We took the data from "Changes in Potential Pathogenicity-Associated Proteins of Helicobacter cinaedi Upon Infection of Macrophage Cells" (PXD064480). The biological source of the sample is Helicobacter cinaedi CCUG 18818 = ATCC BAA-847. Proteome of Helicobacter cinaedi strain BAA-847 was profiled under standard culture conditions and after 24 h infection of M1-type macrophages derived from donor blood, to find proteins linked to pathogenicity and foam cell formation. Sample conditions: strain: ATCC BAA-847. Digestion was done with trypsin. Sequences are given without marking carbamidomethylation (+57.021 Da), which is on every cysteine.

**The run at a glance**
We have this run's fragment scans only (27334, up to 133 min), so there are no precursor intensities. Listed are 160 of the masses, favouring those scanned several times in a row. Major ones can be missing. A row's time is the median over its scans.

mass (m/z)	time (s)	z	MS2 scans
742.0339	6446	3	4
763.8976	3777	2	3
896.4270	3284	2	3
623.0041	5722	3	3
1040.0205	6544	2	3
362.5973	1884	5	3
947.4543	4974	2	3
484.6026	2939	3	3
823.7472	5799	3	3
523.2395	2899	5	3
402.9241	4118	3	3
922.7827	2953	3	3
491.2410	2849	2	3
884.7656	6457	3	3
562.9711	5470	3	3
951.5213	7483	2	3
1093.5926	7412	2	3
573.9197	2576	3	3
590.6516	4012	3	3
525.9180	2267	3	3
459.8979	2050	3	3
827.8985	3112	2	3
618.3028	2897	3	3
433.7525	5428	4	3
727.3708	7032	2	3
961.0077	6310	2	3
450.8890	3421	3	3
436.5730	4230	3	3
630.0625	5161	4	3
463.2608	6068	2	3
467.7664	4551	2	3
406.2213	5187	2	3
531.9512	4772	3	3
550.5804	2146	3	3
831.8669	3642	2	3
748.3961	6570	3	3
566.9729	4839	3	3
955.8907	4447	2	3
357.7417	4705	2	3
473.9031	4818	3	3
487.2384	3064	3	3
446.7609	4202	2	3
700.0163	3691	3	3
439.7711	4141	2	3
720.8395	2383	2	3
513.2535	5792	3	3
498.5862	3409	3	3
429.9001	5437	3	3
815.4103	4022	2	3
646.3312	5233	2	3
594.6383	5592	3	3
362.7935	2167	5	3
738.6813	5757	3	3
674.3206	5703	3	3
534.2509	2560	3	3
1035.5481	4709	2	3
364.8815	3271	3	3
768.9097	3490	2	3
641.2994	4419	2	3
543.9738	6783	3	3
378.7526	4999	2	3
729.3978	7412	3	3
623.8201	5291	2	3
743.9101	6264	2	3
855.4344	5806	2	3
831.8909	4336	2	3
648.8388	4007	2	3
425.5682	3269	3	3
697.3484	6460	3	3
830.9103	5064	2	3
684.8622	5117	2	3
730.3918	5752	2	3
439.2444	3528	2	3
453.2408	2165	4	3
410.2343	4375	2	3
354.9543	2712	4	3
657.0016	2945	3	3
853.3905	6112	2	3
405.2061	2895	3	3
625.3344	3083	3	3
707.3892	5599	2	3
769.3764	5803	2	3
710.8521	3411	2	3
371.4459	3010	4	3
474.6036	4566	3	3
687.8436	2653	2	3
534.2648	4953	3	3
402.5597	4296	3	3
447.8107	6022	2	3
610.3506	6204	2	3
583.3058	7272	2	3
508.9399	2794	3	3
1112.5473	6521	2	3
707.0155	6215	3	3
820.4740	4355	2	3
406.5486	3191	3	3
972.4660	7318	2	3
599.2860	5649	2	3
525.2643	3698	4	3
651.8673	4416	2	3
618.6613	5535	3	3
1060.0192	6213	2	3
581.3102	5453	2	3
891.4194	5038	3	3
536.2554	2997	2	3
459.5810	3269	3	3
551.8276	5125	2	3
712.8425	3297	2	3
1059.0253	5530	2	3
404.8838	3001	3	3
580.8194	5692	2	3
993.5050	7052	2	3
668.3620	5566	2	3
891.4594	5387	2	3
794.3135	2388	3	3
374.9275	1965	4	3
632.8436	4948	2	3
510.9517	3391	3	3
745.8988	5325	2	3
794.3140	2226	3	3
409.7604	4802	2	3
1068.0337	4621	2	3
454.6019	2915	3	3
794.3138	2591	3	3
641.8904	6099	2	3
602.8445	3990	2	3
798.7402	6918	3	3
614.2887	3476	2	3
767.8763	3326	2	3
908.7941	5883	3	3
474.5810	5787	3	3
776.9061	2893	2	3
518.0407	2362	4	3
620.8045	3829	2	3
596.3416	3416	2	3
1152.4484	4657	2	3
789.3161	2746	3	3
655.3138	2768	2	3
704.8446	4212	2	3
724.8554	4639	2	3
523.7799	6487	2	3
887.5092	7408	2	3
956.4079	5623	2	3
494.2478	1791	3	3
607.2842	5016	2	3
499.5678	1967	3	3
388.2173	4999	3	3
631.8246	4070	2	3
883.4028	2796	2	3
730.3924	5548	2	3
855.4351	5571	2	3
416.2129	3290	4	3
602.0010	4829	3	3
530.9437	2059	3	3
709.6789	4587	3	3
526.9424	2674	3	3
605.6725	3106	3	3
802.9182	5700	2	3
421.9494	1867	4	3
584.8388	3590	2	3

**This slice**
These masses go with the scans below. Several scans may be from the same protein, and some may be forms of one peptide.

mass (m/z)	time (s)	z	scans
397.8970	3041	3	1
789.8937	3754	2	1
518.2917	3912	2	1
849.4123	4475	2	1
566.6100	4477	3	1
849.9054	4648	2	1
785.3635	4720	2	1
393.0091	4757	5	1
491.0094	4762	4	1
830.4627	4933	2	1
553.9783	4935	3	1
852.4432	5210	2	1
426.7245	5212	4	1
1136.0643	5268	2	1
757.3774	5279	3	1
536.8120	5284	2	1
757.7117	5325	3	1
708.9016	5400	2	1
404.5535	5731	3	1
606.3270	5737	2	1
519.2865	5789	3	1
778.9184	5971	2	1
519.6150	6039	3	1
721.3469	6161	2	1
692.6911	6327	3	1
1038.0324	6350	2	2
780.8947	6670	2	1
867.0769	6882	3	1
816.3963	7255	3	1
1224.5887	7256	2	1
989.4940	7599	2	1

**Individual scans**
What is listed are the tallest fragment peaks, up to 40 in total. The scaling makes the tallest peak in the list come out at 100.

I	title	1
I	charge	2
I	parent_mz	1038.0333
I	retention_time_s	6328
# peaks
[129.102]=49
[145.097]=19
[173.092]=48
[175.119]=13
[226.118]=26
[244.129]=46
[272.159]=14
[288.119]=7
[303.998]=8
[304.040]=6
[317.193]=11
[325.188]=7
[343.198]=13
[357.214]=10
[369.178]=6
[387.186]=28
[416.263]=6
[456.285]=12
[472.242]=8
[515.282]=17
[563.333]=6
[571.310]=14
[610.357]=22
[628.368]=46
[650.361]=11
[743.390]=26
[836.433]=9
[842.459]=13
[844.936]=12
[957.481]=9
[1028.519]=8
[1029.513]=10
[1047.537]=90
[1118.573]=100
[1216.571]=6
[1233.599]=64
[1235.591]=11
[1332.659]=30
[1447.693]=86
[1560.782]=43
Top candidate: TAVDKIDVDAPNWSFVAAR
How sure: secure
From: Ribonucleoside-diphosphate reductase (HCBAA847_1083, A0AAI8MMM3)
Annotated peaks: a2 (145.097); b2 (173.092); y1 (175.119); int(DK) (244.129); b3 (272.159); y3 (317.193); int(VDK) (343.198); int(DKI) (357.214); b4-H2O (369.178); b4 (387.186); y4 (416.263); int(DKID) (472.242); b5 (515.282); y5 (563.333); b6-H2O (610.357); b6 (628.368); y6 (650.361); b7 (743.390); y7 (836.433); b8 (842.459); y15²⁺ (844.936); b9 (957.481); b10 (1028.519); prec-NH3²⁺ (1029.513); y9 (1047.537); y10 (1118.573); y11-NH3 (1216.571); y11 (1233.599); y12 (1332.659); y13 (1447.693); y14 (1560.782)

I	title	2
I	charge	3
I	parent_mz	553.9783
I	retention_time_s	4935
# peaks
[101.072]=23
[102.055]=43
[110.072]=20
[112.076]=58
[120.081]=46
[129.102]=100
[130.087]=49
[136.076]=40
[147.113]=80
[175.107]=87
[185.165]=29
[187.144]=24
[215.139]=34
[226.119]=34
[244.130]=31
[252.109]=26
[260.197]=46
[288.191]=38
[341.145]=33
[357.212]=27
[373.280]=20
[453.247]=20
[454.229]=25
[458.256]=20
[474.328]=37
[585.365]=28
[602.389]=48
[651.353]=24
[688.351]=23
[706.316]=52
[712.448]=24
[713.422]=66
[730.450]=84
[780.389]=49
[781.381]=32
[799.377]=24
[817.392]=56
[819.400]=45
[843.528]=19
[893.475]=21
Top candidate: DKITTEEIQQTLIK
How sure: secure
From: Ribonucleoside-diphosphate reductase (HCBAA847_1083, A0AAI8MMM3)
Annotated peaks: imm(Q) (101.072); imm(E) (102.055); y1-H2O (129.102); y1-NH3 (130.087); y1 (147.113); y3²⁺ (187.144); int(IT) (215.139); b2-H2O (226.119); b2 (244.130); y2 (260.197); b3 (357.212); y3 (373.280); b4 (458.256); y4 (474.328); y5-NH3 (585.365); y5 (602.389); b6 (688.351); y6-NH3 (713.422); y6 (730.450); b7-H2O (799.377); b7 (817.392); y7 (843.528)

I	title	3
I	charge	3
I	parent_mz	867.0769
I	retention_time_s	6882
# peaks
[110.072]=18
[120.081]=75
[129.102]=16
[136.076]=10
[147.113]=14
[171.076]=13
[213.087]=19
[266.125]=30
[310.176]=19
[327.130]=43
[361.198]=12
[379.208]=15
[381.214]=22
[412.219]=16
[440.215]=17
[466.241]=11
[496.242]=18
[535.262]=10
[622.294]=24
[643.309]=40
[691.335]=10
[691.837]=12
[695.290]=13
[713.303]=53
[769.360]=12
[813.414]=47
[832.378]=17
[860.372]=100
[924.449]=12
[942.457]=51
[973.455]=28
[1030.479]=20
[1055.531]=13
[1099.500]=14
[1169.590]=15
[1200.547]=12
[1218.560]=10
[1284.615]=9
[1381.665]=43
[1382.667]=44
Top candidate: HQLSSCFIGSTPDNIEGIFDAYK
How sure: secure
From: Ribonucleoside-diphosphate reductase (HCBAA847_1083, A0AAI8MMM3)
Annotated peaks: imm(H) (110.072); imm(F) (120.081); y1-H2O (129.102); imm(Y) (136.076); y1 (147.113); int(PD) (213.087); b2 (266.125); y2 (310.176); int(PDN) (327.130); b3-H2O (361.198); b3 (379.208); y3 (381.214); int(PDNI) (440.215); b4 (466.241); y4 (496.242); b5-H2O (535.262); y5 (643.309); y12²⁺ (691.335); y12²⁺ 13C (691.837); b6-H2O (695.290); b6 (713.303); y7 (813.414); a7 (832.378); b7 (860.372); y8-H2O (924.449); y8 (942.457); b8 (973.455); b9 (1030.479); b10-H2O (1099.500); y10 (1169.590); b11-H2O (1200.547); b11 (1218.560); y11 (1284.615); y12 (1381.665); y12 13C (1382.667)

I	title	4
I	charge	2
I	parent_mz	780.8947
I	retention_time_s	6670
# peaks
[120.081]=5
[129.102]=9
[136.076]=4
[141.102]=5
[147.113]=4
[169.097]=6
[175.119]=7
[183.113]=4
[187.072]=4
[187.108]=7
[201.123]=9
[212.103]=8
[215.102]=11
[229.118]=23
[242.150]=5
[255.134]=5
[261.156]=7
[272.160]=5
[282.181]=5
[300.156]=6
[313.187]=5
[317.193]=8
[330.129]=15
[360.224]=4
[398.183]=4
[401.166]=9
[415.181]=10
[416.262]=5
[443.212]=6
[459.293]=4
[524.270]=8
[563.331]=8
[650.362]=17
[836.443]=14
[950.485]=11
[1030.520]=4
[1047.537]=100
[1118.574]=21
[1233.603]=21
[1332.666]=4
Compared with scan 1, this peptide measures about 514.28 Da lighter. Shared peaks include that scan's y4, y5, y6, y7, y9, y10, y11 and y12. Moved by the same mass: scan 1's b7 to 229.118 (b2 here), b9 to 443.212 (b4 here).
Top candidate: IDVDAPNWSFVAAR
How sure: secure
From: Ribonucleoside-diphosphate reductase (HCBAA847_1083, A0AAI8MMM3)
Annotated peaks: imm(F) (120.081); int(AP-CO) (141.102); int(AP) (169.097); y1 (175.119); int(DA) (187.072); int(DV-CO) (187.108); a2 (201.123); int(PN) (212.103); int(DV) (215.102); b2 (229.118); int(VAA) (242.150); y3 (317.193); int(DVD) (330.129); int(PNW) (398.183); int(DVDA) (401.166); y4 (416.262); b4 (443.212); y9²⁺ (524.270); y5 (563.331); y6 (650.362); y7 (836.443); y8 (950.485); y9-NH3 (1030.520); y9 (1047.537); y10 (1118.574); y11 (1233.603); y12 (1332.666)

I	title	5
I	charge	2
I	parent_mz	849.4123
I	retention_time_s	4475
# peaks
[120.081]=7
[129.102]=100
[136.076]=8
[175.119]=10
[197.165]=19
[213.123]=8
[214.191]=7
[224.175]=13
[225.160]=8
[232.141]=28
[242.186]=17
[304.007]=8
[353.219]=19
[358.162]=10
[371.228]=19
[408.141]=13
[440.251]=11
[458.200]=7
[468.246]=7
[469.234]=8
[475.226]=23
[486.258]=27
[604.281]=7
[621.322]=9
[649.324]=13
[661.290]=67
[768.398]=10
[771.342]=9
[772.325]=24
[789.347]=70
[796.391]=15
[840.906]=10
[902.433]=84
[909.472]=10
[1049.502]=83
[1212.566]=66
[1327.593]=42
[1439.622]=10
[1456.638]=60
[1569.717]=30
Top candidate: KLEDYFIQGENEGR
How sure: secure
From: Ribonucleoside-diphosphate reductase (HCBAA847_1083, A0AAI8MMM3)
Annotated peaks: imm(F) (120.081); imm(Y) (136.076); y1 (175.119); a2 (214.191); b2-H2O (224.175); b2-NH3 (225.160); y2 (232.141); b2 (242.186); b3-H2O (353.219); int(LED) (358.162); b3 (371.228); int(EDY) (408.141); y4-NH3 (458.200); b4-H2O (468.246); b4-NH3 (469.234); y4 (475.226); b4 (486.258); a5 (621.322); b5 (649.324); y6 (661.290); a6 (768.398); y7-H2O (771.342); y7-NH3 (772.325); y7 (789.347); b6 (796.391); prec-NH3²⁺ (840.906); y8 (902.433); b7 (909.472); y9 (1049.502); y10 (1212.566); y11 (1327.593); y12-NH3 (1439.622); y12 (1456.638); y13 (1569.717)

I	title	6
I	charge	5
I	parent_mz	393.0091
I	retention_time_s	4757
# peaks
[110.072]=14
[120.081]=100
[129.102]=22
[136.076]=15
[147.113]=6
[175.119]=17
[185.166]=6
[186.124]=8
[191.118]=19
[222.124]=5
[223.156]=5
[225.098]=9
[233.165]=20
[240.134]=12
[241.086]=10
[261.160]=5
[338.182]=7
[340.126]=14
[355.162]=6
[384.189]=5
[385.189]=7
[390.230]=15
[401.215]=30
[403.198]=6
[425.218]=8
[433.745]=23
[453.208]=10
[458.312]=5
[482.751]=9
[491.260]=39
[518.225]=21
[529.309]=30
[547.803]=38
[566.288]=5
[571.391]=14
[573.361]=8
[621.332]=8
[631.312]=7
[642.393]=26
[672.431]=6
Top candidate: EKYDLAFLDSHIKPER
How sure: secure
From: Ribonucleoside-diphosphate reductase (HCBAA847_1083, A0AAI8MMM3)
Annotated peaks: imm(H) (110.072); imm(F) (120.081); imm(Y) (136.076); y1 (175.119); int(SH) (225.098); int(FL-CO) (233.165); b2-H2O (240.134); int(FL) (261.160); int(SHI) (338.182); int(DSH) (340.126); y3-NH3 (384.189); y6²⁺ (390.230); y3 (401.215); b3-H2O (403.198); y7²⁺ (433.745); int(LDSH) (453.208); y8-NH3²⁺ (482.751); y8²⁺ (491.260); b4-H2O (518.225); y4 (529.309); y9²⁺ (547.803); y10²⁺ (621.332); b5-H2O (631.312); y5 (642.393)

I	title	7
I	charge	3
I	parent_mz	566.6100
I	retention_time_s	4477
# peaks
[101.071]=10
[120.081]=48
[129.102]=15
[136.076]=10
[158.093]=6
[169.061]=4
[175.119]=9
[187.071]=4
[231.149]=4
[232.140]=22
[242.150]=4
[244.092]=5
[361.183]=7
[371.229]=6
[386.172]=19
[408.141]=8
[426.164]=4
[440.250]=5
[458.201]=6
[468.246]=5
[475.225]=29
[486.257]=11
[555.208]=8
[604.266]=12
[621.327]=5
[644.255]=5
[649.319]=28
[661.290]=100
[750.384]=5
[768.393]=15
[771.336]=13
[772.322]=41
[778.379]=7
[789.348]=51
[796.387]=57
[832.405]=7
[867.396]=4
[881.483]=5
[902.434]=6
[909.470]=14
Same neutral mass as scan 5, at another charge and at about the same time. The peaks in common include scan 5's b6, b7, y1, y2, y4, y6, y7 and y8.
Top candidate: KLEDYFIQGENEGR
How sure: secure
From: Ribonucleoside-diphosphate reductase (HCBAA847_1083, A0AAI8MMM3)
Annotated peaks: imm(Q) (101.071); imm(F) (120.081); imm(Y) (136.076); y1-NH3 (158.093); int(GE-H2O) (169.061); y1 (175.119); int(GE) (187.071); y2 (232.140); int(IQ) (242.150); int(EN) (244.092); y3 (361.183); b3 (371.229); y7-H2O²⁺ (386.172); int(EDY) (408.141); int(DYF) (426.164); y4-NH3 (458.201); b4-H2O (468.246); y4 (475.225); b4 (486.257); int(EDYF) (555.208); y5 (604.266); a5 (621.327); b5 (649.319); y6 (661.290); a6 (768.393); y7-H2O (771.336); y7-NH3 (772.322); b6-H2O (778.379); y7 (789.348); b6 (796.387); y8 (902.434); b7 (909.470)

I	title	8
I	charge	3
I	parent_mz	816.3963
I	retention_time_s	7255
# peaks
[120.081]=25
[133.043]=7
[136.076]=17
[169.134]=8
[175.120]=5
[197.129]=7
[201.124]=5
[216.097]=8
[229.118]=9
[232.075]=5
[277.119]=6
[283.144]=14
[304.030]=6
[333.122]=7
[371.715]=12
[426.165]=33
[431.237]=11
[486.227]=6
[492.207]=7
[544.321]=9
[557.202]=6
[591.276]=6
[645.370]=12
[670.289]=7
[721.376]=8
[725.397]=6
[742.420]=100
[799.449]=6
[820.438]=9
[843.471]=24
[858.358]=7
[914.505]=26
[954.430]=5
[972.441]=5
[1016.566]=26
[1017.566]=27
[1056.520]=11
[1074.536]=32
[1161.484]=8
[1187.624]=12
Top candidate: FYDMISQFEVICATPTLANAR
How sure: secure
From: Ribonucleoside-diphosphate reductase (HCBAA847_1083, A0AAI8MMM3)
Annotated peaks: imm(F) (120.081); imm(C(cam)) (133.043); imm(Y) (136.076); y1 (175.120); int(IS) (201.124); int(EV) (229.118); int(CA) (232.075); int(FE) (277.119); a2 (283.144); int(CAT) (333.122); y7²⁺ (371.715); b3 (426.165); y4 (431.237); int(SQFE) (492.207); y5 (544.321); b4 (557.202); y6 (645.370); b5 (670.289); y7-NH3 (725.397); y7 (742.420); y8 (843.471); y9 (914.505); y10-H2O (1056.520); y10 (1074.536); b9 (1161.484); y11 (1187.624)
Another precursor seems to contribute: QSSYYTQLVEVMPVVSSLESAK (3+, m/z 815.75): b2 (216.097); y7 (721.376); y8 (820.438); b7 (858.358); y10 (1016.566)

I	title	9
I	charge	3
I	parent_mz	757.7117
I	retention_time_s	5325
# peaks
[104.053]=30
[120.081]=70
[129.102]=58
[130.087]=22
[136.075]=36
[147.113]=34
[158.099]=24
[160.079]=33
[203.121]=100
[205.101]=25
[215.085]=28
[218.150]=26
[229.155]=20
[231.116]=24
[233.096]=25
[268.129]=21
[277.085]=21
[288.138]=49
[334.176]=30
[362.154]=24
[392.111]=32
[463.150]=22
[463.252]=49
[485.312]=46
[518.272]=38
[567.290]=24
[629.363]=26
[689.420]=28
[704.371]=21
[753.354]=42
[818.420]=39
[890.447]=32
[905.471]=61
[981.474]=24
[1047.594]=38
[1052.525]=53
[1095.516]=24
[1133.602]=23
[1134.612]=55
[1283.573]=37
Top candidate: HTSAAVEGLEGVTQSELEVDAK as its M+1 isotope
How sure: uncertain
From: Ribonucleoside-diphosphate reductase (HCBAA847_1083, A0AAI8MMM3), if the peptide is right
Annotated peaks: y1-H2O (129.102); y1-NH3 (130.087); y1 (147.113); y2 (218.150); b6 (567.290); b8 (753.354); y8 (890.447)

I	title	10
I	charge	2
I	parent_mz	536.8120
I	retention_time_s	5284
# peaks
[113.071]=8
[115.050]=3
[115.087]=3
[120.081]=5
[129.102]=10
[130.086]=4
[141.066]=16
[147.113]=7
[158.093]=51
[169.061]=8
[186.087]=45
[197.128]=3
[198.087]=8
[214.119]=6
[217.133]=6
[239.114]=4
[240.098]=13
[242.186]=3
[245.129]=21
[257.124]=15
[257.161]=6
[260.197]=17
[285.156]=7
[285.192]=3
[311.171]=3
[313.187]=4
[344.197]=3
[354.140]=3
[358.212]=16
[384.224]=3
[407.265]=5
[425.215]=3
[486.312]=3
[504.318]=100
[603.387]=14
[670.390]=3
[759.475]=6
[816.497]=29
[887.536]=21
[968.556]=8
Top candidate: NAAGGVVPFLK
How sure: secure
From: Ribonucleoside-diphosphate reductase (HCBAA847_1083, A0AAI8MMM3)
Annotated peaks: int(GG) (115.050); imm(F) (120.081); y1-H2O (129.102); y1-NH3 (130.086); y1 (147.113); a2 (158.093); b2-NH3 (169.061); b2 (186.087); int(VP) (197.128); int(GGV) (214.119); int(PF-CO) (217.133); b3-H2O (239.114); b3-NH3 (240.098); y2-H2O (242.186); int(PF) (245.129); b3 (257.124); y2 (260.197); int(AGGV) (285.156); int(GGVV) (313.187); int(VPF) (344.197); b5-NH3 (354.140); int(PFL) (358.212); y3 (407.265); y4 (504.318); y5 (603.387); y7 (759.475); y8 (816.497); y9 (887.536)

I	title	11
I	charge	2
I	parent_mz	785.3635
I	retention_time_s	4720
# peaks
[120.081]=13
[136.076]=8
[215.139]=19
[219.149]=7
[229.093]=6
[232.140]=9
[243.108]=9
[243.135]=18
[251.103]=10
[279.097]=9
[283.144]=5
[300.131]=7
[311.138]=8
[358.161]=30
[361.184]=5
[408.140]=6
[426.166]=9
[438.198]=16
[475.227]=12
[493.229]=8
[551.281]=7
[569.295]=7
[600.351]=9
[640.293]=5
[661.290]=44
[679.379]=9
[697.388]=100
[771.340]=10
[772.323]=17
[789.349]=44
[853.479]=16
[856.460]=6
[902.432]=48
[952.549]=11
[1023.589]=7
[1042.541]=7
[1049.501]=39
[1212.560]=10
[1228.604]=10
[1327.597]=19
Against scan 7, the neutral mass is about 128.10 Da lighter. Recurring here: scan 7's y2, y3, y4, y6, y7 and y8. Moved by the same mass: scan 7's b3 to 243.135 (b2 here), b4 to 358.161 (b3 here).
Top candidate: LEDYFIQGENEGR
How sure: secure
From: Ribonucleoside-diphosphate reductase (HCBAA847_1083, A0AAI8MMM3)
Annotated peaks: imm(F) (120.081); imm(Y) (136.076); a2 (215.139); y2 (232.140); b2 (243.135); int(DY-CO) (251.103); int(DY) (279.097); int(YF-CO) (283.144); int(YF) (311.138); b3 (358.161); y3 (361.184); int(EDY) (408.140); int(DYF) (426.166); y4 (475.227); y6 (661.290); y7-H2O (771.340); y7-NH3 (772.323); y7 (789.349); y8 (902.432); y9 (1049.501); y10 (1212.560); y11 (1327.597)
Another precursor seems to contribute: VFNNAAVGVPPQDLK (2+, m/z 784.93): y6 (697.388); y8 (853.479); y9 (952.549); y10 (1023.589)

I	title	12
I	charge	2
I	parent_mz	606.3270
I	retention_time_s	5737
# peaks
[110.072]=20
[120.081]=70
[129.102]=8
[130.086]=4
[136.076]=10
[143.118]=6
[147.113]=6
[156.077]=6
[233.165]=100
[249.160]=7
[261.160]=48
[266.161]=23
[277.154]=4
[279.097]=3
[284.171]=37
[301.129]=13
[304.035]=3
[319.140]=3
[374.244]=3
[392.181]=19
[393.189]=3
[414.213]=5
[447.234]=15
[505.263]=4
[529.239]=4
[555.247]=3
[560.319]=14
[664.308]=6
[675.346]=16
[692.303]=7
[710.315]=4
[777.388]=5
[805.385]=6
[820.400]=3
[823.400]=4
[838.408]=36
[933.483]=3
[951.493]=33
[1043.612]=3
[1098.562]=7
Top candidate: LFLYDLYHK
How sure: secure
From: Ribonucleoside-diphosphate reductase (HCBAA847_1083, A0AAI8MMM3)
Annotated peaks: imm(H) (110.072); imm(F) (120.081); y1-H2O (129.102); y1-NH3 (130.086); imm(Y) (136.076); y1 (147.113); a2 (233.165); int(LY-CO) (249.160); b2 (261.160); y2-H2O (266.161); int(LY) (277.154); int(YD) (279.097); y2 (284.171); int(YH) (301.129); b3 (374.244); int(LYD) (392.181); int(LYH) (414.213); y3 (447.234); int(LYDL) (505.263); int(DLYH) (529.239); int(YDLY) (555.247); y4 (560.319); y5 (675.346); y6-H2O (820.400); y6 (838.408); y7-H2O (933.483); y7 (951.493); y8 (1098.562)

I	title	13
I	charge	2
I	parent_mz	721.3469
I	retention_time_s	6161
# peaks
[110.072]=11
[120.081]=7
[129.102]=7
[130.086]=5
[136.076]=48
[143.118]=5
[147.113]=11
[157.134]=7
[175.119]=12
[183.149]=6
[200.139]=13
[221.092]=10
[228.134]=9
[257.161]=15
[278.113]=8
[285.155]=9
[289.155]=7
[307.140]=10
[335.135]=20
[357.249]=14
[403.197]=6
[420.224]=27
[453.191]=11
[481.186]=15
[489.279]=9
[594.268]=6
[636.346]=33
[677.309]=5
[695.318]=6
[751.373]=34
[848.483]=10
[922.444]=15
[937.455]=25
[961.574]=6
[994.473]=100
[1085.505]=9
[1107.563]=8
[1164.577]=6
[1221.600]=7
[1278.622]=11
Top candidate: YGGGIGWDFSQVR
How sure: secure
From: Ribonucleoside-diphosphate reductase (HCBAA847_1083, A0AAI8MMM3)
Annotated peaks: imm(F) (120.081); imm(Y) (136.076); y1 (175.119); int(QV-CO) (200.139); b2 (221.092); int(QV) (228.134); y2-NH3 (257.161); b3 (278.113); int(GGGI) (285.155); a4 (307.140); b4 (335.135); y4 (489.279); y5 (636.346); y6 (751.373); y7 (937.455); y8 (994.473); y9 (1107.563); y10 (1164.577); y11 (1221.600); y12 (1278.622)

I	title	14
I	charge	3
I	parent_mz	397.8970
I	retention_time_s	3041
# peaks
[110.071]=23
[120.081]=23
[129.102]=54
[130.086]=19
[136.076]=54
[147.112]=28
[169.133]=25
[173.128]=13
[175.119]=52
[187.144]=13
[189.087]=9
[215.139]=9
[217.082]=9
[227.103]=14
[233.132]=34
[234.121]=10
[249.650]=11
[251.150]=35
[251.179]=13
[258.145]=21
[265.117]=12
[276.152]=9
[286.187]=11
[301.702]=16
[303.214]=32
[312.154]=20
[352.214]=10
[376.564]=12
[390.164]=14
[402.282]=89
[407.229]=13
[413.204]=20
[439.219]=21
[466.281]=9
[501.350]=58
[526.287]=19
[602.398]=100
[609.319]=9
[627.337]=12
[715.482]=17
Top candidate: M(ox)LDTITVVKR
How sure: secure
From: Ribonucleoside-diphosphate reductase (HCBAA847_1083, A0AAI8MMM3)
Annotated peaks: y1 (175.119); int(TI-CO) (187.144); int(DT-CO) (189.087); int(TI) (215.139); int(DT) (217.082); a2 (233.132); y4²⁺ (251.179); y2-NH3 (286.187); y5²⁺ (301.702); y2 (303.214); b3-CH4SO (312.154); prec-CH4SO³⁺ (376.564); y3 (402.282); b4-CH4SO (413.204); y8²⁺ (466.281); y4 (501.350); b5-CH4SO (526.287); y5 (602.398); b6-CH4SO (627.337); y6 (715.482)

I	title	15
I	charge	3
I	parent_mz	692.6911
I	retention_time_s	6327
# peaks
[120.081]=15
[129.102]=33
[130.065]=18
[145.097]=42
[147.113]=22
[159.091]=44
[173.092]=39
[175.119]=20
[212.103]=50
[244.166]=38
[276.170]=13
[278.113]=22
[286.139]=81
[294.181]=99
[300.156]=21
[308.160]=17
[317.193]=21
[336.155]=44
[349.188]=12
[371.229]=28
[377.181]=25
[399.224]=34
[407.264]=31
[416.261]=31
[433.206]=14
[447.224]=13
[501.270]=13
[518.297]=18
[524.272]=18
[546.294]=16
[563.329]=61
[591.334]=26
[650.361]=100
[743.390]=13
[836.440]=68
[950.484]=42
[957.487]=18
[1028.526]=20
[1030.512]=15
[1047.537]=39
Top candidate: TAVDKIDVDAPNWSFVAAR as its M+1 isotope
How sure: secure
From: Ribonucleoside-diphosphate reductase (HCBAA847_1083, A0AAI8MMM3)
Annotated peaks: imm(F) (120.081); a2 (145.097); imm(W) (159.091); b2 (173.092); y1 (175.119); int(PN) (212.103); a3 (244.166); int(AVD) (286.139); y3 (317.193); y4 (416.261); y9²⁺ (524.272); y5 (563.329); y6 (650.361); b7 (743.390); y7 (836.440); y8 (950.484); b9 (957.487); b10 (1028.526); y9-NH3 (1030.512); y9 (1047.537)

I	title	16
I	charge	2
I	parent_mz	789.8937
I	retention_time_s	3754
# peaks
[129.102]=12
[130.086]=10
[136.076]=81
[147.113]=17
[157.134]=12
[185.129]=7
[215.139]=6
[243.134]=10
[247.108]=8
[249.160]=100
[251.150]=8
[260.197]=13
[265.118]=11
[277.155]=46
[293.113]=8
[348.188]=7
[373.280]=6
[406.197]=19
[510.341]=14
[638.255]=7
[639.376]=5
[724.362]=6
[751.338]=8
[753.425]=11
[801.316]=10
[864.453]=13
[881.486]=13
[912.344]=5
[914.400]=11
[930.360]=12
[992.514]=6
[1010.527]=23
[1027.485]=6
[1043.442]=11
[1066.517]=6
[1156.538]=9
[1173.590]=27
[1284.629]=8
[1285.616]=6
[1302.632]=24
Top candidate: YLEYEQNEHILK
How sure: secure
From: Ribonucleoside-diphosphate reductase (HCBAA847_1083, A0AAI8MMM3)
Annotated peaks: y1-H2O (129.102); y1-NH3 (130.086); imm(Y) (136.076); y1 (147.113); int(LE-CO) (215.139); int(LE) (243.134); a2 (249.160); int(HI) (251.150); y2 (260.197); int(EY-CO) (265.118); b2 (277.155); int(EY) (293.113); y3 (373.280); b3 (406.197); y4 (510.341); y5 (639.376); y6 (753.425); y7-NH3 (864.453); y7 (881.486); y8-H2O (992.514); y8 (1010.527); y9 (1173.590); y10-H2O (1284.629); y10-NH3 (1285.616); y10 (1302.632)

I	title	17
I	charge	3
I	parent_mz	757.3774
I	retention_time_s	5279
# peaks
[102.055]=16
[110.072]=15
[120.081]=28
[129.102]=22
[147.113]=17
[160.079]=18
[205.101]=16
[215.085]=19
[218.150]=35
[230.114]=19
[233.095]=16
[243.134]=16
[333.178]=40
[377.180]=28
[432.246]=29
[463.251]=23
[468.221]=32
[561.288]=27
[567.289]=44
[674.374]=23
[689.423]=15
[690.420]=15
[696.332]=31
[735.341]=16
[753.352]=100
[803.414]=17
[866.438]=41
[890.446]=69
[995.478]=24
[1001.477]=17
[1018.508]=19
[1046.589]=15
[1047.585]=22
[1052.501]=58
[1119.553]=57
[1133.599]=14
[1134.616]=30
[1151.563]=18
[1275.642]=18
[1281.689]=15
Top candidate: HTSAAVEGLEGVTQSELEVDAK
How sure: secure
From: Ribonucleoside-diphosphate reductase (HCBAA847_1083, A0AAI8MMM3)
Annotated peaks: imm(E) (102.055); imm(H) (110.072); y1-H2O (129.102); y1 (147.113); y2 (218.150); int(TQ) (230.114); int(LE) (243.134); y3 (333.178); b8²⁺ (377.180); y4 (432.246); b5 (468.221); y5 (561.288); b6 (567.289); y6 (674.374); b7 (696.332); b8-H2O (735.341); b8 (753.352); y7 (803.414); b9 (866.438); y8 (890.446); b10 (995.478); y9-NH3 (1001.477); y9 (1018.508); b11 (1052.501); y10 (1119.553); b12 (1151.563); y12 (1275.642)

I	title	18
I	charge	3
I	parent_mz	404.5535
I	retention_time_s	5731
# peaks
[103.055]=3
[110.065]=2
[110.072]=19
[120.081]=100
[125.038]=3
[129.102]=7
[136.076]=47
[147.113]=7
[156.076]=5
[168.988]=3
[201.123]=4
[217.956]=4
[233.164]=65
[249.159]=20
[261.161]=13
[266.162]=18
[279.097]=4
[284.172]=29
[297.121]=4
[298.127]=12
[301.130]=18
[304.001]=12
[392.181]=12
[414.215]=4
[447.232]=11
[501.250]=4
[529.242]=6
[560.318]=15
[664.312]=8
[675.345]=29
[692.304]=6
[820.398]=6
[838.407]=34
The same neutral mass as scan 12, in a different charge state and at about the same time. Recurring here: scan 12's b2, y1, y2, y3, y4, y5 and y6.
Top candidate: LFLYDLYHK
How sure: secure
From: Ribonucleoside-diphosphate reductase (HCBAA847_1083, A0AAI8MMM3)
Annotated peaks: imm(H) (110.072); imm(F) (120.081); y1-H2O (129.102); imm(Y) (136.076); y1 (147.113); a2 (233.164); b2 (261.161); y2-H2O (266.162); int(YD) (279.097); y2 (284.172); int(YH) (301.130); int(LYD) (392.181); int(LYH) (414.215); y3 (447.232); int(DLYH) (529.242); y4 (560.318); y5 (675.345); y6-H2O (820.398); y6 (838.407)

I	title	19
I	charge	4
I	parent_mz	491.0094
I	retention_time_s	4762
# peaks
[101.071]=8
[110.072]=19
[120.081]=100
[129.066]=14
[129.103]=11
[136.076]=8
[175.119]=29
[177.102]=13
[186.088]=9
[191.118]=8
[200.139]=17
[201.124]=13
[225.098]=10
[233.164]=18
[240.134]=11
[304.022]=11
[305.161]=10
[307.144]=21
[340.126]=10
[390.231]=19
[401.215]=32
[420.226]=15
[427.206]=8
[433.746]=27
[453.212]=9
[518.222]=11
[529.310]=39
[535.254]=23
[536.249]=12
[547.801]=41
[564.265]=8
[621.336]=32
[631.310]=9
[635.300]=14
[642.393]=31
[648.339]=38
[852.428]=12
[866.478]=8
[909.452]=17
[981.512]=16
The same neutral mass as scan 6, at another charge and at about the same time. Shared peaks include scan 6's y1, y3, y4, y5, y6²⁺, y7²⁺, y9²⁺ and y10²⁺.
Top candidate: EKYDLAFLDSHIKPER
How sure: secure
From: Ribonucleoside-diphosphate reductase (HCBAA847_1083, A0AAI8MMM3)
Annotated peaks: imm(H) (110.072); imm(F) (120.081); imm(Y) (136.076); y1 (175.119); int(SH) (225.098); b2-H2O (240.134); int(DSH) (340.126); y6²⁺ (390.231); y3 (401.215); y7²⁺ (433.746); int(LDSH) (453.212); b4-H2O (518.222); y4 (529.310); y9²⁺ (547.801); y10²⁺ (621.336); b5-H2O (631.310); y5 (642.393); y11-NH3²⁺ (648.339); y7 (866.478); y8 (981.512)

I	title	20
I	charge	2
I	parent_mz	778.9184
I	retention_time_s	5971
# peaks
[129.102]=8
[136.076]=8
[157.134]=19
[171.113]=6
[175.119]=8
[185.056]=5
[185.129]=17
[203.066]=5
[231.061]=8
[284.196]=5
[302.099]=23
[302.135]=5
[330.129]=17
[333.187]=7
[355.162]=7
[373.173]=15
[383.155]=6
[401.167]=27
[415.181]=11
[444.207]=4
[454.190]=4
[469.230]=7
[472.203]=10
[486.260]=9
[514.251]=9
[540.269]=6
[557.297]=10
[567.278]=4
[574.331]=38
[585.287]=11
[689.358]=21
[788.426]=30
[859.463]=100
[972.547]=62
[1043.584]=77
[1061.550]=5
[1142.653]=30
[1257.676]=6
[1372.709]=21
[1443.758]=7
Top candidate: IAN(deam)DVAIAVDQLGTR
How sure: secure
From: Ribonucleoside-diphosphate reductase (HCBAA847_1083, A0AAI8MMM3)
Annotated peaks: a2 (157.134); int(VA) (171.113); y1 (175.119); b2 (185.129); int(N(deam)D-CO) (203.066); int(N(deam)D) (231.061); int(VAI) (284.196); int(AN(deam)D) (302.099); int(N(deam)DV) (330.129); y3 (333.187); int(AN(deam)DV) (401.167); b4 (415.181); b5 (514.251); a6 (557.297); b6-H2O (567.278); y5 (574.331); b6 (585.287); y6 (689.358); y7 (788.426); y8 (859.463); y9 (972.547); y10 (1043.584); y11 (1142.653); y12 (1257.676); y13 (1372.709)

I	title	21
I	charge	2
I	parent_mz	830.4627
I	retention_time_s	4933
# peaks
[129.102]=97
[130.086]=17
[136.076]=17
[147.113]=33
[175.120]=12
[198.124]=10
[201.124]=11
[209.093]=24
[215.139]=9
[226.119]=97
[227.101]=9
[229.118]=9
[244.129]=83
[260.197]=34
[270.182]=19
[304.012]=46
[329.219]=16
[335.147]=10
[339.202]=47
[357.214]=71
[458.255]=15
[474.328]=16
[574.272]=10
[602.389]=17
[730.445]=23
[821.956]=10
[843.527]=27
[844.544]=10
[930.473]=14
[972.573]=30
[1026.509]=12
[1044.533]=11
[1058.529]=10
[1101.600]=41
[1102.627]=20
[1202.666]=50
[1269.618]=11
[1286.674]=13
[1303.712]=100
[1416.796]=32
The same neutral mass as scan 2, in a different charge state and at about the same time. The peaks in common include scan 2's b3, b4, y1, y2, y4, y5, y6 and y7.
Top candidate: DKITTEEIQQTLIK
How sure: secure
From: Ribonucleoside-diphosphate reductase (HCBAA847_1083, A0AAI8MMM3)
Annotated peaks: y1-H2O (129.102); y1-NH3 (130.086); y1 (147.113); int(IT) (215.139); b2-H2O (226.119); b2-NH3 (227.101); b2 (244.129); y2 (260.197); a3 (329.219); b3-H2O (339.202); b3 (357.214); b4 (458.255); y4 (474.328); y5 (602.389); y6 (730.445); prec-NH3²⁺ (821.956); y7 (843.527); b8 (930.473); y8 (972.573); b9 (1058.529); y9 (1101.600); y10 (1202.666); b11-H2O (1269.618); y11-NH3 (1286.674); y11 (1303.712); y12 (1416.796)

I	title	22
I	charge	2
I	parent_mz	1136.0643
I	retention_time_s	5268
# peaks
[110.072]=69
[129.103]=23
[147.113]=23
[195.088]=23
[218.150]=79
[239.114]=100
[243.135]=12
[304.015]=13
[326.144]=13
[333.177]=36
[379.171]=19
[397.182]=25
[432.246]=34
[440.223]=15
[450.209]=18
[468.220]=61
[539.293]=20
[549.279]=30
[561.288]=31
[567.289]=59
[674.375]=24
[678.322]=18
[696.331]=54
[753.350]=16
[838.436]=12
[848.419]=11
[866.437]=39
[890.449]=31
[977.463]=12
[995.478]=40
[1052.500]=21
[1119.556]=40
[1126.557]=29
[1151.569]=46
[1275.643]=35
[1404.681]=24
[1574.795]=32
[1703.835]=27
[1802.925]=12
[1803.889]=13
Top candidate: HTSAAVEGLEGVTQSELEVDAK as its M+1 isotope
How sure: secure
From: Ribonucleoside-diphosphate reductase (HCBAA847_1083, A0AAI8MMM3)
Annotated peaks: imm(H) (110.072); y1-H2O (129.103); y1 (147.113); y2 (218.150); b2 (239.114); int(LE) (243.135); b3 (326.144); y3 (333.177); b4-H2O (379.171); b4 (397.182); y4 (432.246); a5 (440.223); b5-H2O (450.209); b5 (468.220); a6 (539.293); b6-H2O (549.279); y5 (561.288); b6 (567.289); y6 (674.375); b7-H2O (678.322); b7 (696.331); b8 (753.350); a9 (838.436); b9-H2O (848.419); b9 (866.437); y8 (890.449); b10-H2O (977.463); b10 (995.478); b11 (1052.500); y10 (1119.556); prec-H2O²⁺ (1126.557); b12 (1151.569); y12 (1275.643); y13 (1404.681); y15 (1574.795); y16 (1703.835)

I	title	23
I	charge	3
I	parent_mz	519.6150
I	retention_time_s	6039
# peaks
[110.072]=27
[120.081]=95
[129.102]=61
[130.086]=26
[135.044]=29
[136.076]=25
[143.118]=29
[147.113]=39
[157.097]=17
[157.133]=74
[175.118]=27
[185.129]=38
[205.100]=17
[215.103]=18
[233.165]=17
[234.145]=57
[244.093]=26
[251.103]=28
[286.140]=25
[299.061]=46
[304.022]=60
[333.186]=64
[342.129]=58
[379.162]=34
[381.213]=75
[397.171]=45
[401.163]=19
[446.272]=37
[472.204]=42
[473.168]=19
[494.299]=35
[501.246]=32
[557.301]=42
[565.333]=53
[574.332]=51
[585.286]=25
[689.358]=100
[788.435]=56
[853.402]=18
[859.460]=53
The same neutral mass as scan 20, at another charge. The peaks in common include that scan's b2, b6, y1, y3, y5, y6, y7 and y8.
Top candidate: IAN(deam)DVAIAVDQLGTR
How sure: probable
From: Ribonucleoside-diphosphate reductase (HCBAA847_1083, A0AAI8MMM3)
Annotated peaks: a2 (157.133); y1 (175.118); b2 (185.129); int(DVA) (286.140); y3 (333.186); b4-H2O (397.171); int(AN(deam)DV) (401.163); y4 (446.272); y5-NH3 (557.301); y5 (574.332); b6 (585.286); y6 (689.358); y7 (788.435); y8 (859.460)

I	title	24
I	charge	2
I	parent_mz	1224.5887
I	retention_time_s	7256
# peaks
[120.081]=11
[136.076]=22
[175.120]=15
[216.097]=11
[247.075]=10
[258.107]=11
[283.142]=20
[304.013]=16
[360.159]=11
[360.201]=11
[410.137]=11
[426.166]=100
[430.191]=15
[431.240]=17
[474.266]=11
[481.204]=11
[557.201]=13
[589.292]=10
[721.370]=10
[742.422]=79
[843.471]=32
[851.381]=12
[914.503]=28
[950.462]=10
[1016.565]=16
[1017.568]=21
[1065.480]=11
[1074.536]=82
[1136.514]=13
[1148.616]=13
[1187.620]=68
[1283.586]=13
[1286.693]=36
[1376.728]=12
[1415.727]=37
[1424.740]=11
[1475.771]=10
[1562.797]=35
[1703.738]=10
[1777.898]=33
Top candidate: FYDMISQFEVICATPTLANAR as its M+1 isotope
How sure: secure
From: Ribonucleoside-diphosphate reductase (HCBAA847_1083, A0AAI8MMM3)
Annotated peaks: imm(F) (120.081); imm(Y) (136.076); y1 (175.120); int(SQ) (216.097); int(DM) (247.075); a2 (283.142); int(DMI) (360.159); y3 (360.201); int(YDM) (410.137); b3 (426.166); y4 (431.240); b4 (557.201); y7 (742.422); y8 (843.471); y9 (914.503); y10 (1074.536); y11 (1187.620); y12 (1286.693); y13 (1415.727); y14 (1562.797); y16 (1777.898)

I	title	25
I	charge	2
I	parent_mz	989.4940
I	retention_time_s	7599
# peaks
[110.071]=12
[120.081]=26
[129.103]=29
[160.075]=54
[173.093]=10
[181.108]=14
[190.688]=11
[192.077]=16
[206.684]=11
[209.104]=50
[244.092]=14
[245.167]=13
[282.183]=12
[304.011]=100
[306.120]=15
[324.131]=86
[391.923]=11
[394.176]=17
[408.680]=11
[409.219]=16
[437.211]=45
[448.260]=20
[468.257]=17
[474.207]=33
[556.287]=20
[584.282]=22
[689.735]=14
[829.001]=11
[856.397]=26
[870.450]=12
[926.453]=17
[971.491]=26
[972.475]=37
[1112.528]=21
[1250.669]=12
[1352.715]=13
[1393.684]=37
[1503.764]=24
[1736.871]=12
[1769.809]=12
Top candidate: AHDLFPALWICDLFMK as its M+1 isotope
How sure: probable
From: Ribonucleoside-diphosphate reductase (HCBAA847_1083, A0AAI8MMM3)
Annotated peaks: imm(H) (110.071); imm(F) (120.081); y1-H2O (129.103); a2 (181.108); b2 (209.104); int(PAL) (282.183); b3-H2O (306.120); b3 (324.131); a4 (409.219); b4 (437.211); int(PALW) (468.257); a5 (556.287); b5 (584.282); y7 (926.453); y8 (1112.528)

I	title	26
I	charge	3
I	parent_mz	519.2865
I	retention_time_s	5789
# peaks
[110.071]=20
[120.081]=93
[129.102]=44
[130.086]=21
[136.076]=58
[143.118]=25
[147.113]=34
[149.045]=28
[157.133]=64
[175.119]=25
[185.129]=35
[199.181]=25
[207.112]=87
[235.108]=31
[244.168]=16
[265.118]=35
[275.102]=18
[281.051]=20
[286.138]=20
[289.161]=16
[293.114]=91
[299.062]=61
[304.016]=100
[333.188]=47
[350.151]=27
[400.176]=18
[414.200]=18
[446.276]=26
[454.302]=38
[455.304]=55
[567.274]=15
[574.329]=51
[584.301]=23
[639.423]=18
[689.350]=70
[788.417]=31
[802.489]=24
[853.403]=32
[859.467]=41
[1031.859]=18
Relative to scan 20, the neutral mass is about 0.98 Da lighter. Shared peaks include that scan's b2, y1, y3, y5, y6, y7 and y8. Shifted by that mass: that scan's b4 to 414.200, b6 to 584.301.
Top candidate: IANDVAIAVDQLGTR
How sure: secure
From: Ribonucleoside-diphosphate reductase (HCBAA847_1083, A0AAI8MMM3)
Annotated peaks: a2 (157.133); y1 (175.119); b2 (185.129); int(DVA) (286.138); y3 (333.188); b4 (414.200); y4 (446.276); b6-NH3 (567.274); y5 (574.329); b6 (584.301); y6 (689.350); y7 (788.417); y8 (859.467)

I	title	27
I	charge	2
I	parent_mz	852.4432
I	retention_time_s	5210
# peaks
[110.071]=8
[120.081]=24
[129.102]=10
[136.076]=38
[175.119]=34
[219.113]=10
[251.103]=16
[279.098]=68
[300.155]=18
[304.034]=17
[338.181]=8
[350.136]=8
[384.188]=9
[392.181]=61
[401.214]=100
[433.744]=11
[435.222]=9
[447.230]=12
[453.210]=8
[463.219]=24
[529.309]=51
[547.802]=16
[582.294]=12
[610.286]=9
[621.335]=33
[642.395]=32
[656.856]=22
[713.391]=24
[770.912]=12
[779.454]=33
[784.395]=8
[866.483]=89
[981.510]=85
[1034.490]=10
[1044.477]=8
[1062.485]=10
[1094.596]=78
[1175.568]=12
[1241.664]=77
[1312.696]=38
Compared with scan 19, the neutral mass is about 257.14 Da lighter. Recurring here: scan 19's y3, y4, y5, y7, y7²⁺, y8, y9²⁺ and y10²⁺.
Top candidate: YDLAFLDSHIKPER
How sure: secure
From: Ribonucleoside-diphosphate reductase (HCBAA847_1083, A0AAI8MMM3)
Annotated peaks: imm(H) (110.071); imm(F) (120.081); imm(Y) (136.076); y1 (175.119); int(AF) (219.113); a2 (251.103); b2 (279.098); int(DLA) (300.155); int(SHI) (338.181); y3-NH3 (384.188); b3 (392.181); y3 (401.214); y7²⁺ (433.744); a4 (435.222); int(LDSH) (453.210); b4 (463.219); y4 (529.309); y9²⁺ (547.802); a5 (582.294); b5 (610.286); y10²⁺ (621.335); y5 (642.395); y11²⁺ (656.856); y12²⁺ (713.391); y13²⁺ (770.912); y6 (779.454); y7 (866.483); y8 (981.510); a9 (1034.490); b9-H2O (1044.477); b9 (1062.485); y9 (1094.596); b10 (1175.568); y10 (1241.664); y11 (1312.696)

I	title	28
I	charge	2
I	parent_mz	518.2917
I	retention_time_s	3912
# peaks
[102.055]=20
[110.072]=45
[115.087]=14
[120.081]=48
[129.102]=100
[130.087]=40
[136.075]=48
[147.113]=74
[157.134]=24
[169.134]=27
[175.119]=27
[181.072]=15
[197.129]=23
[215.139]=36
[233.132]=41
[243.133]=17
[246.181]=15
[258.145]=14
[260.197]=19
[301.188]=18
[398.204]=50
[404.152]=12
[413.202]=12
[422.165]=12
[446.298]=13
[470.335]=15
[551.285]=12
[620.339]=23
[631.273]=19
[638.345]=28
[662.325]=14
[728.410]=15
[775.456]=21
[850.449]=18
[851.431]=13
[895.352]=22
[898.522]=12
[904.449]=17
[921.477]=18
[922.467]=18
Compared with scan 14, the neutral mass is about 156.10 Da lighter. Shifted by that mass: scan 14's y2 to 147.113 (y1 here), y3 to 246.181 (y2 here), y5 to 446.298 (y4 here).
Top candidate: M(ox)LDTITVVK
How sure: secure
From: Ribonucleoside-diphosphate reductase (HCBAA847_1083, A0AAI8MMM3)
Annotated peaks: y1-H2O (129.102); y1-NH3 (130.087); y1 (147.113); b2-CH4SO (197.129); y4-NH3²⁺ (215.139); a2 (233.132); y2 (246.181); b4-CH4SO (413.202); y4 (446.298); y7 (775.456)

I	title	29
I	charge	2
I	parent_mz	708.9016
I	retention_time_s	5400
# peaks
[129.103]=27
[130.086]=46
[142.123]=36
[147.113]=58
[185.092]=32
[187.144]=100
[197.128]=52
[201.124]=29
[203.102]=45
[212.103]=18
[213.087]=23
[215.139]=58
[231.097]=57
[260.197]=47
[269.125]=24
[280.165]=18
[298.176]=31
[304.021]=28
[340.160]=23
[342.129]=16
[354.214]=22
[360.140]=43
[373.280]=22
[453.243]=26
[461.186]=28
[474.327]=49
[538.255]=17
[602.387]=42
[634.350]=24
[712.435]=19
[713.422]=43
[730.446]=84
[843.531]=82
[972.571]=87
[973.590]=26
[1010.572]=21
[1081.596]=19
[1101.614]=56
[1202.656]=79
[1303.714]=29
Against scan 21, this peptide measures about 243.12 Da lighter. Recurring here: that scan's y4, y5, y6, y7, y8, y9, y10 and y11. Shifted by that mass: that scan's b4 to 215.139 (b2 here).
Top candidate: ITTEEIQQTLIK
How sure: secure
From: Ribonucleoside-diphosphate reductase (HCBAA847_1083, A0AAI8MMM3)
Annotated peaks: y1-H2O (129.103); y1-NH3 (130.086); y1 (147.113); int(TT-H2O) (185.092); a2 (187.144); b2-H2O (197.128); int(TT) (203.102); int(TE-H2O) (213.087); b2 (215.139); int(TE) (231.097); y2 (260.197); b3-H2O (298.176); int(TEE-H2O) (342.129); int(TEE) (360.140); y3 (373.280); int(TTEE) (461.186); y4 (474.327); y5 (602.387); y6-H2O (712.435); y6-NH3 (713.422); y6 (730.446); y7 (843.531); y8 (972.571); y9 (1101.614); y10 (1202.656); y11 (1303.714)

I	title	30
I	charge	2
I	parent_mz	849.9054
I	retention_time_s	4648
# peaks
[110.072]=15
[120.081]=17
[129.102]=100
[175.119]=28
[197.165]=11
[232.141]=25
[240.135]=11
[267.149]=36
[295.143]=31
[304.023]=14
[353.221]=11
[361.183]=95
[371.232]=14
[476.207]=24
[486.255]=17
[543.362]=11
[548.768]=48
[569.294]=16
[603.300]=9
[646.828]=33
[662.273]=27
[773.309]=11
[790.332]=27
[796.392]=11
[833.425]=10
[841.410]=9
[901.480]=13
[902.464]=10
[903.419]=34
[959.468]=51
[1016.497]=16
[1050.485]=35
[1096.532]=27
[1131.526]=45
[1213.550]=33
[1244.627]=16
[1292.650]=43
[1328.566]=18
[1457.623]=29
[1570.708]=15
Compared with scan 5, the neutral mass is about 0.99 Da heavier. The peaks in common include that scan's b3, b4, b6, y1 and y2. Moved by the same mass: scan 5's y4 to 476.207, y6 to 662.273, y7 to 790.332, y8 to 903.419, y9 to 1050.485.
Top candidate: KLEDYFIQGEN(deam)EGR
How sure: secure
From: Ribonucleoside-diphosphate reductase (HCBAA847_1083, A0AAI8MMM3)
Annotated peaks: imm(F) (120.081); y1 (175.119); y2 (232.141); b3-H2O (353.221); y3 (361.183); b3 (371.232); y4 (476.207); b4 (486.255); b10-H2O²⁺ (603.300); y6 (662.273); y7-NH3 (773.309); y7 (790.332); b6 (796.392); y8 (903.419); y9 (1050.485); y10 (1213.550); y11 (1328.566); y12 (1457.623); y13 (1570.708)

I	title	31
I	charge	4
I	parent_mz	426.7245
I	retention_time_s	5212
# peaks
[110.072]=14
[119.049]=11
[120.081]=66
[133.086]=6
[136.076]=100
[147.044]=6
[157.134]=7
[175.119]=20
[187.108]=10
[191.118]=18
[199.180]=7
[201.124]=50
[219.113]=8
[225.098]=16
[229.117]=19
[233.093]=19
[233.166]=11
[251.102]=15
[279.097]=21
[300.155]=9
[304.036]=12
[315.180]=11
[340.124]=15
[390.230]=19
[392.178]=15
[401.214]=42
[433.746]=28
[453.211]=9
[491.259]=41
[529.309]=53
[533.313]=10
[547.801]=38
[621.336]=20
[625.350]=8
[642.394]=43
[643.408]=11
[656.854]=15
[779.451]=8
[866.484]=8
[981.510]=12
The same neutral mass as scan 27, in a different charge state and at about the same time. The peaks in common include scan 27's y5, y6, y7, y7²⁺, y8, y9²⁺, y10²⁺ and y11²⁺.
Top candidate: YDLAFLDSHIKPER
How sure: secure
From: Ribonucleoside-diphosphate reductase (HCBAA847_1083, A0AAI8MMM3)
Annotated peaks: imm(H) (110.072); imm(F) (120.081); imm(Y) (136.076); y1 (175.119); int(AF-CO) (191.118); int(DL-CO) (201.124); int(AF) (219.113); int(SH) (225.098); int(DL) (229.117); a2 (251.102); b2 (279.097); int(DLA) (300.155); int(DSH) (340.124); y6²⁺ (390.230); b3 (392.178); y3 (401.214); y7²⁺ (433.746); int(LDSH) (453.211); y8²⁺ (491.259); y4 (529.309); y9²⁺ (547.801); y10²⁺ (621.336); y5 (642.394); y11²⁺ (656.854); y6 (779.451); y7 (866.484); y8 (981.510)

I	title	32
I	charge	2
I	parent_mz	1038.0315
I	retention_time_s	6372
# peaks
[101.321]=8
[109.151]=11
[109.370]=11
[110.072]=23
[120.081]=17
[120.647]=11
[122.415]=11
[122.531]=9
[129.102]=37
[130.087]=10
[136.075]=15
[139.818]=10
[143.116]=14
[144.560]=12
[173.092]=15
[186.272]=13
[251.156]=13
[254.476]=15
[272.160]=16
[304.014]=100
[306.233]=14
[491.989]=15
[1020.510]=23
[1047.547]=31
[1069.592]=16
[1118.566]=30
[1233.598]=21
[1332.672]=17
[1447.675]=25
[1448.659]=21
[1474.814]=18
The same precursor as scan 1. Shared peaks include that scan's b2, b3, y9, y10, y11, y12 and y13.
Top candidate: TAVDKIDVDAPNWSFVAAR
How sure: probable
From: Ribonucleoside-diphosphate reductase (HCBAA847_1083, A0AAI8MMM3)
Annotated peaks: imm(F) (120.081); b2 (173.092); b3 (272.160); y9 (1047.547); y10 (1118.566); y11 (1233.598); y12 (1332.672); y13 (1447.675)

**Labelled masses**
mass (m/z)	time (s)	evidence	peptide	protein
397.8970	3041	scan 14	M(ox)LDTITVVKR	Ribonucleoside-diphosphate reductase (A0AAI8MMM3)
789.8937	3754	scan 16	YLEYEQNEHILK	Ribonucleoside-diphosphate reductase (A0AAI8MMM3)
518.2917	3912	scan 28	M(ox)LDTITVVK	Ribonucleoside-diphosphate reductase (A0AAI8MMM3)
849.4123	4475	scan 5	KLEDYFIQGENEGR	Ribonucleoside-diphosphate reductase (A0AAI8MMM3)
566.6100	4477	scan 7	KLEDYFIQGENEGR	Ribonucleoside-diphosphate reductase (A0AAI8MMM3)
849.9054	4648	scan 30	KLEDYFIQGEN(deam)EGR	Ribonucleoside-diphosphate reductase (A0AAI8MMM3)
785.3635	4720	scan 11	LEDYFIQGENEGR	Ribonucleoside-diphosphate reductase (A0AAI8MMM3)
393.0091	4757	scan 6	EKYDLAFLDSHIKPER	Ribonucleoside-diphosphate reductase (A0AAI8MMM3)
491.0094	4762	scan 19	EKYDLAFLDSHIKPER	Ribonucleoside-diphosphate reductase (A0AAI8MMM3)
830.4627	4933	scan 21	DKITTEEIQQTLIK	Ribonucleoside-diphosphate reductase (A0AAI8MMM3)
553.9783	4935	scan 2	DKITTEEIQQTLIK	Ribonucleoside-diphosphate reductase (A0AAI8MMM3)
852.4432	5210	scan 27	YDLAFLDSHIKPER	Ribonucleoside-diphosphate reductase (A0AAI8MMM3)
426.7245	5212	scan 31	YDLAFLDSHIKPER	Ribonucleoside-diphosphate reductase (A0AAI8MMM3)
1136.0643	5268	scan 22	HTSAAVEGLEGVTQSELEVDAK as its M+1 isotope	Ribonucleoside-diphosphate reductase (A0AAI8MMM3)
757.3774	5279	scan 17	HTSAAVEGLEGVTQSELEVDAK	Ribonucleoside-diphosphate reductase (A0AAI8MMM3)
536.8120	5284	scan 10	NAAGGVVPFLK	Ribonucleoside-diphosphate reductase (A0AAI8MMM3)
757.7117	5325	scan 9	HTSAAVEGLEGVTQSELEVDAK as its M+1 isotope (uncertain)	Ribonucleoside-diphosphate reductase (A0AAI8MMM3), if the peptide is right
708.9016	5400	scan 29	ITTEEIQQTLIK	Ribonucleoside-diphosphate reductase (A0AAI8MMM3)
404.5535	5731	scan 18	LFLYDLYHK	Ribonucleoside-diphosphate reductase (A0AAI8MMM3)
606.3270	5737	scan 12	LFLYDLYHK	Ribonucleoside-diphosphate reductase (A0AAI8MMM3)
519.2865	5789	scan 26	IANDVAIAVDQLGTR	Ribonucleoside-diphosphate reductase (A0AAI8MMM3)
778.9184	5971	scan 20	IAN(deam)DVAIAVDQLGTR	Ribonucleoside-diphosphate reductase (A0AAI8MMM3)
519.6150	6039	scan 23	IAN(deam)DVAIAVDQLGTR	Ribonucleoside-diphosphate reductase (A0AAI8MMM3)
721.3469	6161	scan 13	YGGGIGWDFSQVR	Ribonucleoside-diphosphate reductase (A0AAI8MMM3)
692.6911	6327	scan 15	TAVDKIDVDAPNWSFVAAR as its M+1 isotope	Ribonucleoside-diphosphate reductase (A0AAI8MMM3)
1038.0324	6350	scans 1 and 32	TAVDKIDVDAPNWSFVAAR	Ribonucleoside-diphosphate reductase (A0AAI8MMM3)
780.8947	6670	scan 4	IDVDAPNWSFVAAR	Ribonucleoside-diphosphate reductase (A0AAI8MMM3)
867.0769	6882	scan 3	HQLSSCFIGSTPDNIEGIFDAYK	Ribonucleoside-diphosphate reductase (A0AAI8MMM3)
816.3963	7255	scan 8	FYDMISQFEVICATPTLANAR	Ribonucleoside-diphosphate reductase (A0AAI8MMM3)
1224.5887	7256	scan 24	FYDMISQFEVICATPTLANAR as its M+1 isotope	Ribonucleoside-diphosphate reductase (A0AAI8MMM3)
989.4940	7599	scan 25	AHDLFPALWICDLFMK as its M+1 isotope	Ribonucleoside-diphosphate reductase (A0AAI8MMM3)

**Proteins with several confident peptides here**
- Scans 1, 2, 3, 4, 5, 6, 7, 8, 10, 11, 12, 13, 14, 15, 16, 17, 18, 19, 20, 21, 22, 23, 24, 25, 26, 27, 28, 29, 30, 31 and 32: 19 peptides of Ribonucleoside-diphosphate reductase (HCBAA847_1083, A0AAI8MMM3). These scans cover residues 1-10, 25-46, 51-92, 101-114, 121-136, 190-210, 214-236, 244-256, 267-292, 324-339 and 370-381 of its 792 residues. Scan 9 may belong here too.